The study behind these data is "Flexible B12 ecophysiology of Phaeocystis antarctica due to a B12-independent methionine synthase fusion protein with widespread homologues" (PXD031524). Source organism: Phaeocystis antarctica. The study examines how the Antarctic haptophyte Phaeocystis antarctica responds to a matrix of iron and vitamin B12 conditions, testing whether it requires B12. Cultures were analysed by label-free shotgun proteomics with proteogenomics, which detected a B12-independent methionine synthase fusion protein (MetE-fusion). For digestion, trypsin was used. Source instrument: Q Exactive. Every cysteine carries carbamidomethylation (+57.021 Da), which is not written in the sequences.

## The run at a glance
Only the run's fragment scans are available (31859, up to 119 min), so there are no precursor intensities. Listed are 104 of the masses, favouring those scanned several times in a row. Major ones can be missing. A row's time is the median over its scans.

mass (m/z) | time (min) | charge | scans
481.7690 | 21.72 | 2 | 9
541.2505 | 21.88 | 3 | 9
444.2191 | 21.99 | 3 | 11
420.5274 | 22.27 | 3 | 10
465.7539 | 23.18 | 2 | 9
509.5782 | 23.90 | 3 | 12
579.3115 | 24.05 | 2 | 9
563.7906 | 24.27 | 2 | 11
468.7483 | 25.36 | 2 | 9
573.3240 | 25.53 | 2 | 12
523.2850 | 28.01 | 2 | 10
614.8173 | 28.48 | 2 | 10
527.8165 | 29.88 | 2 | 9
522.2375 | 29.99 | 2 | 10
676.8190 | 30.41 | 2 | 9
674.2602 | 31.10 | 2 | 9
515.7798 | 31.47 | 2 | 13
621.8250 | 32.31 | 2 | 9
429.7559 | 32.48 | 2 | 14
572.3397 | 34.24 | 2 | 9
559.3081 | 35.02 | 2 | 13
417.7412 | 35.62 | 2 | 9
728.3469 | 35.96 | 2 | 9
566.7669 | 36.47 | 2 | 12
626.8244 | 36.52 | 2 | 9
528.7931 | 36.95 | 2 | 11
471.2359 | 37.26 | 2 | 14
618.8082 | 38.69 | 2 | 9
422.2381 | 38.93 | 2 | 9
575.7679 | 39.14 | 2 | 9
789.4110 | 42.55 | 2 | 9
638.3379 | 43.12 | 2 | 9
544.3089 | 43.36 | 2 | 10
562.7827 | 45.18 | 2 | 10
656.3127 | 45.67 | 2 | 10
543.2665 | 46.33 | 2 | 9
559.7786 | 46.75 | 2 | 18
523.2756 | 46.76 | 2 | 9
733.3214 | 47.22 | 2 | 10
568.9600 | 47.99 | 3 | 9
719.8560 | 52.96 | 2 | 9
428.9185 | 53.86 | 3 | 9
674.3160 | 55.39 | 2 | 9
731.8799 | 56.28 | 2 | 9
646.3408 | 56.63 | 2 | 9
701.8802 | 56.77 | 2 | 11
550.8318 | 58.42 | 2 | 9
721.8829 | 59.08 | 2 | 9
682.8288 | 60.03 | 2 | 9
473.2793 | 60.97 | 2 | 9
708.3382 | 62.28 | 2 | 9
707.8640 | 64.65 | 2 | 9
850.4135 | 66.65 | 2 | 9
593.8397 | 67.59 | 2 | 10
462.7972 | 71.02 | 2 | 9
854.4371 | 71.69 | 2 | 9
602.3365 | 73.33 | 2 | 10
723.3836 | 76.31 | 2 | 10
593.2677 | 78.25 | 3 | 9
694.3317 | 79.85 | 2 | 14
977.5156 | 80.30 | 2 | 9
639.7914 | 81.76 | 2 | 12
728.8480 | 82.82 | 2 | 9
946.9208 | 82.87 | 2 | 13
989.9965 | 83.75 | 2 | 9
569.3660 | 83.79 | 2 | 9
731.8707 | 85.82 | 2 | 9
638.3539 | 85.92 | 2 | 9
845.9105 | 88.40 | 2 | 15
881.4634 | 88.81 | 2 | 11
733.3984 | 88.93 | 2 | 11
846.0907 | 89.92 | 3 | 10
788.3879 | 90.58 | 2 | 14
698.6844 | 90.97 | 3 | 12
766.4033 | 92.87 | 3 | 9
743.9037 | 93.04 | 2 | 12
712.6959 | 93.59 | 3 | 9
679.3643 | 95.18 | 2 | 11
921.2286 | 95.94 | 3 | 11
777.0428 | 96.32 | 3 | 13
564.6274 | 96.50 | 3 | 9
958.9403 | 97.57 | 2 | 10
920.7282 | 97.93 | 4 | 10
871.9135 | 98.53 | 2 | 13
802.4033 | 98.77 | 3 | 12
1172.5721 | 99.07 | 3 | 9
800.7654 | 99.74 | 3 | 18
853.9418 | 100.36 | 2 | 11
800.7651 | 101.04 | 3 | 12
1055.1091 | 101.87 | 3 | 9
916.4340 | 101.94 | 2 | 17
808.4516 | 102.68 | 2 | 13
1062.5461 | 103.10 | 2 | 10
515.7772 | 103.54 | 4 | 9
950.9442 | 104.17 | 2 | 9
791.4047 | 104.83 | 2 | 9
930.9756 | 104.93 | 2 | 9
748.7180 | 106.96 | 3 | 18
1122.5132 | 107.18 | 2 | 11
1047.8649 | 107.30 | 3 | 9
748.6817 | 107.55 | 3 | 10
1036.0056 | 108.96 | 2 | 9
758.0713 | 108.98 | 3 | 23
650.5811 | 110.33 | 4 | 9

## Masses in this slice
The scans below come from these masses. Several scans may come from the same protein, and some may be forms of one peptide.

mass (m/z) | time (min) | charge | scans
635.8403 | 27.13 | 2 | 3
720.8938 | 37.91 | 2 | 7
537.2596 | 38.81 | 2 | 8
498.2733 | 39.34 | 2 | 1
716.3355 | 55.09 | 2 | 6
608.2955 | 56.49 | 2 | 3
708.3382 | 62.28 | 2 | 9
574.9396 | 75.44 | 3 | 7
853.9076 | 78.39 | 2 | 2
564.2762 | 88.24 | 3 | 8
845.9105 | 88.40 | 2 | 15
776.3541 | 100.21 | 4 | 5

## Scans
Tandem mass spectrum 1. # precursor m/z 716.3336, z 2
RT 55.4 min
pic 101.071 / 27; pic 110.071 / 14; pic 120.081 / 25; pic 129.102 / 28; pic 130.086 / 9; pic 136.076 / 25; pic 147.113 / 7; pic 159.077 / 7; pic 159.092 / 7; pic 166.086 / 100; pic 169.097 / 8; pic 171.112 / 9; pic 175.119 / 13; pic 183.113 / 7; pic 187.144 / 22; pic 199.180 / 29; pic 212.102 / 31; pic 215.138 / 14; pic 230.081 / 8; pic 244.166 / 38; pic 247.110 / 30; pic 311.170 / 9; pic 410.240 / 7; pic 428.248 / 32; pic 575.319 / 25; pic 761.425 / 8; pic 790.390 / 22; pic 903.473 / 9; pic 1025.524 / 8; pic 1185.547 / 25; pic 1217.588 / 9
Marked peaks:
147.113	y1
244.166	y2
428.248	y4
575.319	y5
761.425	y7
1025.524	y9
1185.547	y10
247.110	b2
129.102	y1-H2O
130.086	y1-NH3
410.240	y4-H2O
183.113	b2-CH4SO
120.081	imm. F
136.076	imm. Y
Proposed peptide: VM(+15.99)CTYSVFPSPK
Match confidence: almost certain, 99%
Also possible: -

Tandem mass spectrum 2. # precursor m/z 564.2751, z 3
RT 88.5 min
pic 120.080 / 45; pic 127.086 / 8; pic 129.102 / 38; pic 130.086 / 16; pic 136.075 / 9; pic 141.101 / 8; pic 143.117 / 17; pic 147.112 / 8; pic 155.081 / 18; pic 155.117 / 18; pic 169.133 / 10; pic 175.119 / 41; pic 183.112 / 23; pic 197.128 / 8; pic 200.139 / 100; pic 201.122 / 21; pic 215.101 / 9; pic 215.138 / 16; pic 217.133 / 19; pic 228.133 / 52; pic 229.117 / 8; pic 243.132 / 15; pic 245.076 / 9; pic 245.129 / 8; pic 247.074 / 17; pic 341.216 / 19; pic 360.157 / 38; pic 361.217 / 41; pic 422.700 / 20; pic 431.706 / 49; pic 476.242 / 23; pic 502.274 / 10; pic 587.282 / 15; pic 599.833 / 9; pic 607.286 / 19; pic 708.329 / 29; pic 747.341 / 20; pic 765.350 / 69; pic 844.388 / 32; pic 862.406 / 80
Marked peaks:
175.119	y1
361.217	y3
476.242	y4
607.286	y5
708.329	y6
765.350	y7
862.406	y8
431.706	y8++
228.133	b2
341.216	b3
587.282	b5
747.341	y7-H2O
844.388	y8-H2O
422.700	y8-H2O++
200.139	a2
127.086	int(PG-CO)
155.081	int(PG)
201.122	int(DL-CO)
215.138	int(LE-CO)
217.133	int(LM-CO)
229.117	int(DL)
243.132	int(LE)
245.129	int(LM)
247.074	int(MD)
360.157	int(LMD)
Proposed peptide: NILMDLEPGTMDSVR
Match confidence: almost certain, 99%
Also possible: -

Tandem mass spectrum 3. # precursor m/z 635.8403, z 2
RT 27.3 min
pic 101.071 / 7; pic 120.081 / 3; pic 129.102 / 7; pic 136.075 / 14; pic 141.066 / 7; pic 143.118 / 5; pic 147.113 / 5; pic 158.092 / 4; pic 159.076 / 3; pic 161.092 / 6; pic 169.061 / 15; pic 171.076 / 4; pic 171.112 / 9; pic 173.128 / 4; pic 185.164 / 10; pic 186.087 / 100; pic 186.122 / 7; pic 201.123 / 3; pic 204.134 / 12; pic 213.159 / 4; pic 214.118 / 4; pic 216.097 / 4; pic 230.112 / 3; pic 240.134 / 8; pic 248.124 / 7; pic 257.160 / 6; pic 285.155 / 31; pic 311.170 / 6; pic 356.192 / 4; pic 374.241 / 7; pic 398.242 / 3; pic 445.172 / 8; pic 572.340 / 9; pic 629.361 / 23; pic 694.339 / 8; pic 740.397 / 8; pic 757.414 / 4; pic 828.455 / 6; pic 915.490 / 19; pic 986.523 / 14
Marked peaks:
147.113	y1
204.134	y2
374.241	y4
572.340	y6
629.361	y7
757.414	y8
828.455	y9
915.490	y10
986.523	y11
186.087	b2
285.155	b3
356.192	b4
129.102	y1-H2O
186.122	y2-H2O
740.397	y8-NH3
169.061	b2-NH3
158.092	a2
257.160	a3
141.066	int(AS-H2O)
143.118	int(VA-CO)
159.076	int(AS)
171.112	int(VA)
214.118	int(NV)
230.112	int(ASA)
101.071	imm. Q
Proposed peptide: ANVASAQGPTGLGK
Match confidence: almost certain, 99%
Also possible: -

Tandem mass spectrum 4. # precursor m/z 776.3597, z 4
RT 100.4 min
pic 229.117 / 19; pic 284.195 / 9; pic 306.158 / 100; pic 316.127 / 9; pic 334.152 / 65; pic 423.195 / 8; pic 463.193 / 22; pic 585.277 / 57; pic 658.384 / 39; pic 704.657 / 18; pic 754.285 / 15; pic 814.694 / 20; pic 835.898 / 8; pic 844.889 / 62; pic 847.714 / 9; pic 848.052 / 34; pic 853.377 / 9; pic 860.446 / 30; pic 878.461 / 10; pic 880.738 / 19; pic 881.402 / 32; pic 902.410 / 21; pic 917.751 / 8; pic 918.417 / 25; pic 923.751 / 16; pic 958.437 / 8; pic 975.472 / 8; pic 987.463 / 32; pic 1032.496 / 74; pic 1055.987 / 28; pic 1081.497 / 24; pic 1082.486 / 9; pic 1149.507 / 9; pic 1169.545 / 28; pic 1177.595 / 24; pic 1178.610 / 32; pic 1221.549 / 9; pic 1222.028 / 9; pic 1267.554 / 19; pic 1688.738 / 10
Marked peaks:
658.384	y5
860.446	y7
975.472	y8
1032.496	y9
1169.545	y10
585.277	y10++
844.889	y15++
902.410	y16++
987.463	y18++
1055.987	y19++
1221.549	y22++
814.694	y22+++
847.714	y23+++
880.738	y24+++
923.751	y25+++
334.152	b2
463.193	b3
853.377	b23+++
958.437	y8-NH3
835.898	y15-H2O++
306.158	a2
229.117	int(EV)
316.127	int(WE)
423.195	int(HGID)
Proposed peptide: FWEVVSDEHGIDPTGTYHGDSDLQLER
Match confidence: almost certain, 99%
Also possible: -

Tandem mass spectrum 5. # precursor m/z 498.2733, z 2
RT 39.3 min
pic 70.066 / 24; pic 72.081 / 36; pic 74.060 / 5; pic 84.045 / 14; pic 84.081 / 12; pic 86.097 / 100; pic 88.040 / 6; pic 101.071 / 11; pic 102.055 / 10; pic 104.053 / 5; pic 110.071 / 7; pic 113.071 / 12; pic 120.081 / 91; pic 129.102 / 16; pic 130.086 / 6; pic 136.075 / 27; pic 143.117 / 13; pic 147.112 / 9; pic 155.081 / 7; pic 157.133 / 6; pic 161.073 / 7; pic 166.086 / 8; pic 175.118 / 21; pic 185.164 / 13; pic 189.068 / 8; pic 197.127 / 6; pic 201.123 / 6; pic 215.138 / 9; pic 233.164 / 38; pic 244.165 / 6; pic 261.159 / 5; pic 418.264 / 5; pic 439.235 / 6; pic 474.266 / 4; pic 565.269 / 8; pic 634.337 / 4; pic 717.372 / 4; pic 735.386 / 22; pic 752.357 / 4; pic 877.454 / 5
Marked peaks:
147.112	y1
418.264	y4
634.337	y6
735.386	y7
261.159	b2
129.102	y1-H2O
130.086	y1-NH3
201.123	y4-NH3++
717.372	y7-H2O
233.164	a2
197.127	int(LT-H2O)
215.138	int(LT)
74.060	imm. T
84.045	imm. E-H2O
84.081	imm. K-NH3
86.097	imm. L/I
102.055	imm. E
120.081	imm. F
Proposed peptide: FLTSEGTLK
Match confidence: almost certain, 99%
Also possible: -

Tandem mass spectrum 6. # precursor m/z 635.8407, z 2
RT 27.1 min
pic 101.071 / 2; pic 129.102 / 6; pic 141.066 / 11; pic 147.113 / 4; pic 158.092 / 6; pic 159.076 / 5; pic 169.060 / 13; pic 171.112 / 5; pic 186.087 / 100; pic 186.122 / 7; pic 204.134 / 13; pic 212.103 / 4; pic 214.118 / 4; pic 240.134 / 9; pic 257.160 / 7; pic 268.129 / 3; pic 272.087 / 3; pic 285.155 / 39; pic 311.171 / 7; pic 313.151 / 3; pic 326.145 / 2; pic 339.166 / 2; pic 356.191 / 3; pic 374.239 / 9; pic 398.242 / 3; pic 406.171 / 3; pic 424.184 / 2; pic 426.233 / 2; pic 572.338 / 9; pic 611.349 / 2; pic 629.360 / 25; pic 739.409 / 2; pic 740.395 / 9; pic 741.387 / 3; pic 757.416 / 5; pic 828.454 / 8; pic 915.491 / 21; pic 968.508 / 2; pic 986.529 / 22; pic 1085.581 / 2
The same precursor as scan 3 and at about the same time. The peaks in common include scan 3's y2, y4, y6, y7, y8, y9, y10 and y11.
Marked peaks:
147.113	y1
204.134	y2
374.239	y4
572.338	y6
629.360	y7
757.416	y8
828.454	y9
915.491	y10
986.529	y11
1085.581	y12
186.087	b2
285.155	b3
356.191	b4
129.102	y1-H2O
186.122	y2-H2O
611.349	y7-H2O
739.409	y8-H2O
740.395	y8-NH3
968.508	y11-H2O
169.060	b2-NH3
268.129	b3-NH3
339.166	b4-NH3
158.092	a2
257.160	a3
141.066	int(AS-H2O)
159.076	int(AS)
171.112	int(VA)
214.118	int(NV)
313.151	int(GPTG)
426.233	int(PTGLG)
101.071	imm. Q
Proposed peptide: ANVASAQGPTGLGK
Match confidence: almost certain, 99%
Also possible: -

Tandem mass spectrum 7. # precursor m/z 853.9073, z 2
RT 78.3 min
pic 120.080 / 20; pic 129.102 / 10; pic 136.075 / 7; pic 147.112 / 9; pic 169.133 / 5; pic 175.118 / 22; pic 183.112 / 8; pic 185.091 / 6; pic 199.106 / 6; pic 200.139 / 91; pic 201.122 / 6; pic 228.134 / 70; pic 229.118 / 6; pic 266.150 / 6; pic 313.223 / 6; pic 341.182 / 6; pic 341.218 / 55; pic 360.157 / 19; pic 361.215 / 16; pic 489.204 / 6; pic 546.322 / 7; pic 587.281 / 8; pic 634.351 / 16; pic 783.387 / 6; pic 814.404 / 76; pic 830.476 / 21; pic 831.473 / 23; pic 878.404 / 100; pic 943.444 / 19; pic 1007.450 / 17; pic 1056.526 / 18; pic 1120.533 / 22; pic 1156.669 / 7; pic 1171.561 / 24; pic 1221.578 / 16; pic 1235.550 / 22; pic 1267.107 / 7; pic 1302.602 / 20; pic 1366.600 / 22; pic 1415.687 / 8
Against scan 2, this peptide measures about 16.00 Da heavier. The peaks in common include scan 2's b2, b3, b5, y1 and y3. Moved by the same mass: that scan's y8 to 878.404.
Marked peaks:
175.118	y1
361.215	y3
878.404	y8
1007.450	y9
1120.533	y10
1235.550	y11
1366.600	y12
228.134	b2
341.218	b3
587.281	b5
814.404	y8-CH4SO
943.444	y9-CH4SO
1056.526	y10-CH4SO
1171.561	y11-CH4SO
1302.602	y12-CH4SO
1415.687	y13-CH4SO
200.139	a2
313.223	a3
201.122	int(DL-CO)
229.118	int(DL)
360.157	int(LMD)
489.204	int(MDLE)
Proposed peptide: NILMDLEPGTM(+15.99)DSVR
Match confidence: almost certain, 98%
Also possible: -

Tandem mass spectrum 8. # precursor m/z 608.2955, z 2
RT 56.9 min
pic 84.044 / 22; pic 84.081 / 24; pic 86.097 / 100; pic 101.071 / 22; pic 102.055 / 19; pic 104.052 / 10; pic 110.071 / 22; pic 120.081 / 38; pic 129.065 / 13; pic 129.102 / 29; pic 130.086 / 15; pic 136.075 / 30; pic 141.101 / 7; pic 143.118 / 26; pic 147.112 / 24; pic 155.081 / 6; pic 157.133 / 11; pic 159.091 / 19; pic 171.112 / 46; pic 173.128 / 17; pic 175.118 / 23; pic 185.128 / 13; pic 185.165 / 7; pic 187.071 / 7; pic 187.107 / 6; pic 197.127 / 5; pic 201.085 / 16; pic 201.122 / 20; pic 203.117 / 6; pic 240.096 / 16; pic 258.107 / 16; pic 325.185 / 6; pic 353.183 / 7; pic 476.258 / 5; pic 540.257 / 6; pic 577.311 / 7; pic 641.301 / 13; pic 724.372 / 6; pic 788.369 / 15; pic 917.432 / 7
Marked peaks:
175.118	y1
540.257	y4
641.301	y5
788.369	y6
171.112	b2
476.258	y4-CH4SO
724.372	y6-CH4SO
143.118	a2
84.044	imm. E-H2O
101.071	imm. Q
102.055	imm. E
104.052	imm. M
120.081	imm. F
Proposed peptide: VAEQFTAM(+15.99)FR
Match confidence: almost certain, 99%
Also possible: -

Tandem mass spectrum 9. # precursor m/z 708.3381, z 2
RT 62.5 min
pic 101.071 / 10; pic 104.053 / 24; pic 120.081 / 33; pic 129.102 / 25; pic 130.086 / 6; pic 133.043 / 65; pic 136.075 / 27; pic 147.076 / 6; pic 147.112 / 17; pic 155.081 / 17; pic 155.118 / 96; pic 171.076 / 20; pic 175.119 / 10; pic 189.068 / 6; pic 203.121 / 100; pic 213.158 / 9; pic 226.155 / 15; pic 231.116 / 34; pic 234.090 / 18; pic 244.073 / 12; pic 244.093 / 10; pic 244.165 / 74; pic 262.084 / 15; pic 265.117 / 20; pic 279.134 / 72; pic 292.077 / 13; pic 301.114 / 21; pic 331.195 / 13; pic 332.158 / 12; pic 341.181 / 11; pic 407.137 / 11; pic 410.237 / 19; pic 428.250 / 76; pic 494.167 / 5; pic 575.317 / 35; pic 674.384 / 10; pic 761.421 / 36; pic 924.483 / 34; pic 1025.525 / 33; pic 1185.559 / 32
Against scan 1, this peptide measures about 15.99 Da lighter. Shared peaks include that scan's y1, y2, y4, y5, y7, y9 and y10. Shifted by that mass: scan 1's b2 to 231.116.
Marked peaks:
147.112	y1
244.165	y2
331.195	y3
428.250	y4
575.317	y5
674.384	y6
761.421	y7
924.483	y8
1025.525	y9
1185.559	y10
231.116	b2
129.102	y1-H2O
130.086	y1-NH3
226.155	y2-H2O
410.237	y4-H2O
203.121	a2
234.090	int(CT-CO)
244.073	int(CT-H2O)
262.084	int(CT)
265.117	int(TY)
292.077	int(MC)
332.158	int(FPS)
104.053	imm. M
120.081	imm. F
133.043	imm. C(cam)
136.075	imm. Y
Proposed peptide: VMCTYSVFPSPK
Match confidence: almost certain, 99%
Also possible: -

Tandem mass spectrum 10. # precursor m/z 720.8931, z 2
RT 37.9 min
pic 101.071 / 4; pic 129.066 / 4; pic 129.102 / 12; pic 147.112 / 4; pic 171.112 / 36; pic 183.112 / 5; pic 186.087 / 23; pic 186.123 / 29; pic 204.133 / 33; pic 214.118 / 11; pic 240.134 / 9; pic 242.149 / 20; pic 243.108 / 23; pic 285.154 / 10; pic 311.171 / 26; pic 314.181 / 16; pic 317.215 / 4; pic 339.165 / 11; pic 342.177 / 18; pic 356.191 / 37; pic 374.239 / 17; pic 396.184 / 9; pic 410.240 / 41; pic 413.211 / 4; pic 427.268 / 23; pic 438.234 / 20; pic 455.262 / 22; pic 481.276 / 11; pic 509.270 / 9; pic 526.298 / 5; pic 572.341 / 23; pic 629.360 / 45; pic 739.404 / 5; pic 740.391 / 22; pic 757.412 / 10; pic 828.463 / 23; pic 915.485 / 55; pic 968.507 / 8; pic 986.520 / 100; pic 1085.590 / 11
Against scan 6, this peptide measures about 170.10 Da heavier. Recurring here: that scan's y4, y6, y7, y8, y9, y10, y11 and y12. Shifted by that mass: scan 6's b2 to 356.191 (b4 here), b3 to 455.262 (b5 here), b4 to 526.298 (b6 here).
Marked peaks:
147.112	y1
204.133	y2
317.215	y3
374.239	y4
572.341	y6
629.360	y7
757.412	y8
828.463	y9
915.485	y10
986.520	y11
1085.590	y12
171.112	b2
242.149	b3
356.191	b4
455.262	b5
526.298	b6
129.102	y1-H2O
186.123	y2-H2O
739.404	y8-H2O
740.391	y8-NH3
968.507	y11-H2O
339.165	b4-NH3
438.234	b5-NH3
509.270	b6-NH3
427.268	a5
129.066	int(GA)
186.087	int(AN)
214.118	int(NV)
243.108	int(GAN)
285.154	int(ANV)
342.177	int(GANV)
101.071	imm. Q
Proposed peptide: LGANVASAQGPTGLGK
Match confidence: almost certain, 99%
Also possible: -

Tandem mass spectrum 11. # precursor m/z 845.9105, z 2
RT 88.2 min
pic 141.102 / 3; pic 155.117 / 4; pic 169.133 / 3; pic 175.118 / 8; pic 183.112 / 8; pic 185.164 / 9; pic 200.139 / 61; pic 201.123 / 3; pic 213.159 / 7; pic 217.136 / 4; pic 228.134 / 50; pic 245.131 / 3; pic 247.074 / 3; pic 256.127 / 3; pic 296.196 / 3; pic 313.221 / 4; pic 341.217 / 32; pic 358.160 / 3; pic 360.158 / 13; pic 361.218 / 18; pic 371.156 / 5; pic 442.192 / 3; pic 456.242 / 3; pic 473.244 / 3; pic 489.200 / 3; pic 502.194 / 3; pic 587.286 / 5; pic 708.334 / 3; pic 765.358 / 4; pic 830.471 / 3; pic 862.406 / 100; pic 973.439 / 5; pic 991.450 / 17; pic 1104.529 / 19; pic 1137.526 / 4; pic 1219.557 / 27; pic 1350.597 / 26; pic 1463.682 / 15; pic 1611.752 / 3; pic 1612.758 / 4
Same neutral mass as scan 2, at another charge and at about the same time. Shared peaks include that scan's b2, b3, b5, y1, y3, y6, y7 and y8.
Marked peaks:
175.118	y1
361.218	y3
708.334	y6
765.358	y7
862.406	y8
991.450	y9
1104.529	y10
1219.557	y11
1350.597	y12
1463.682	y13
228.134	b2
341.217	b3
587.286	b5
973.439	y9-H2O
200.139	a2
313.221	a3
217.136	int(LM-CO)
245.131	int(LM)
247.074	int(MD)
256.127	int(PGT)
358.160	int(DLE)
360.158	int(LMD)
473.244	int(ILMD)
489.200	int(MDLE)
502.194	int(PGTMD)
Proposed peptide: NILMDLEPGTMDSVR
Match confidence: almost certain, 99%
Also possible: -

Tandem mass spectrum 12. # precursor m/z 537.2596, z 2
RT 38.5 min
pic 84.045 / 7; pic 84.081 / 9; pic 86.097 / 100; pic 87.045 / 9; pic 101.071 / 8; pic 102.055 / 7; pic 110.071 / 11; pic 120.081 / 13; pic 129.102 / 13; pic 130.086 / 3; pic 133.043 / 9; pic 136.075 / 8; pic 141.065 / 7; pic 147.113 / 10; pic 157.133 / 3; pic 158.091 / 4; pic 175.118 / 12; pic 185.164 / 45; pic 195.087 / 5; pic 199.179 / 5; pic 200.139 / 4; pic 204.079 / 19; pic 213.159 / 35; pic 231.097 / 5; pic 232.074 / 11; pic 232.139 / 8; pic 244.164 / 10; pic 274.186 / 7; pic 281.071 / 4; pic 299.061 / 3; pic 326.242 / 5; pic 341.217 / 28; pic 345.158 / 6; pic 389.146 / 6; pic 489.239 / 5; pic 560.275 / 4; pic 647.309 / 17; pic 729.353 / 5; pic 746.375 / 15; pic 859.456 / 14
Marked peaks:
147.113	y1
244.164	y2
341.217	y3
729.353	y6
232.074	b2
345.158	b3
129.102	y1-H2O
130.086	y1-NH3
133.043	a1
204.079	a2
389.146	int(ICD)
84.081	imm. K-NH3
86.097	imm. L/I
Proposed peptide: CAICDIPPK
Match confidence: almost certain, 99%
Also possible: -
Likely co-fragmented peptide: IVIVSAAGEGR, charge 2, m/z 536.31; its peaks: y1 175.118, b2 213.159, y2 232.139, b3 326.242, y5 489.239, y6 560.275, y7 647.309, y8 746.375, y9 859.456

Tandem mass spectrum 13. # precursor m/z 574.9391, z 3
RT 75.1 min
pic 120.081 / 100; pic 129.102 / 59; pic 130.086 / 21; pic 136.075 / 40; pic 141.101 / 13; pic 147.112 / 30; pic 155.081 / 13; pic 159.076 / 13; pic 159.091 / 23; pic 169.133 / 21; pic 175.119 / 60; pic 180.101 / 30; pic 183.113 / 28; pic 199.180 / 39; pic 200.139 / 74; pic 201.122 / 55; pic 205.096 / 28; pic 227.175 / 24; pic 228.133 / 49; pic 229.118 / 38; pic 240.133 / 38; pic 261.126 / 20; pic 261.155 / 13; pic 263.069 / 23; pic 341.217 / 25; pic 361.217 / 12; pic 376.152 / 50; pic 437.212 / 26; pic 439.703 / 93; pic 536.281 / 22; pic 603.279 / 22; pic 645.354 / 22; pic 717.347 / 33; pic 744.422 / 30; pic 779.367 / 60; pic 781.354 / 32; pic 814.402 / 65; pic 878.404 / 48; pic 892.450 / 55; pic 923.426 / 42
Against scan 7, the neutral mass is about 16.00 Da heavier. Recurring here: scan 7's b2, b3, y1, y3 and y8. Shifted by that mass: that scan's b5 to 603.279.
Marked peaks:
175.119	y1
361.217	y3
781.354	y7
878.404	y8
439.703	y8++
228.133	b2
341.217	b3
603.279	b5
717.347	y7-CH4SO
814.402	y8-CH4SO
200.139	a2
376.152	int(LM(+15.99)D)
Proposed peptide: NILM(+15.99)DLEPGTM(+15.99)DSVR
Match confidence: almost certain, 99%
Also possible: -

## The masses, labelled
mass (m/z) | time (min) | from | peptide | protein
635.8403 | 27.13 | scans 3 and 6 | ANVASAQGPTGLGK | psbC
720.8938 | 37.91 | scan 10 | LGANVASAQGPTGLGK | psbC
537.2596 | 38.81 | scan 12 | CAICDIPPK | Tubulin beta chain (A0A7S0E3J5)
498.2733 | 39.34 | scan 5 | FLTSEGTLK | Orn/DAP/Arg decarboxylase 2 N-terminal domain-containing protein (A0A7S0HMQ3)
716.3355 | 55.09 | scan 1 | VM(+15.99)CTYSVFPSPK | Tubulin beta chain (A0A7S0E3J5)
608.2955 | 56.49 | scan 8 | VAEQFTAM(+15.99)FR | Tubulin beta chain (A0A7S0E3J5)
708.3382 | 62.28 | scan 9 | VMCTYSVFPSPK | Tubulin beta chain (A0A7S0E3J5)
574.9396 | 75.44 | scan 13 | NILM(+15.99)DLEPGTM(+15.99)DSVR | Tubulin beta chain (A0A7S0E3J5)
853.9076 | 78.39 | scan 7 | NILMDLEPGTM(+15.99)DSVR | Tubulin beta chain (A0A7S0E3J5)
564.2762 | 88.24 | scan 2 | NILMDLEPGTMDSVR | Tubulin beta chain (A0A7S0E3J5)
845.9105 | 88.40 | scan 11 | NILMDLEPGTMDSVR | Tubulin beta chain (A0A7S0E3J5)
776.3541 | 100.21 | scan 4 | FWEVVSDEHGIDPTGTYHGDSDLQLER | Tubulin beta chain (A0A7S0E3J5)

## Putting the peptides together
- Scans 1, 2, 4, 7, 8, 9, 11, 12 and 13: 5 peptides of Tubulin beta chain (PANT1444_LOCUS3371, A0A7S0E3J5). These scans cover residues 20-46, 63-77, 163-174, 351-359 and 381-390 of its 444 residues.
- Scans 3, 6 and 10: 2 peptides of Photosystem II CP43 reaction center protein (psbC, G9FIC1). These scans cover residues 322-337 of its 471 residues.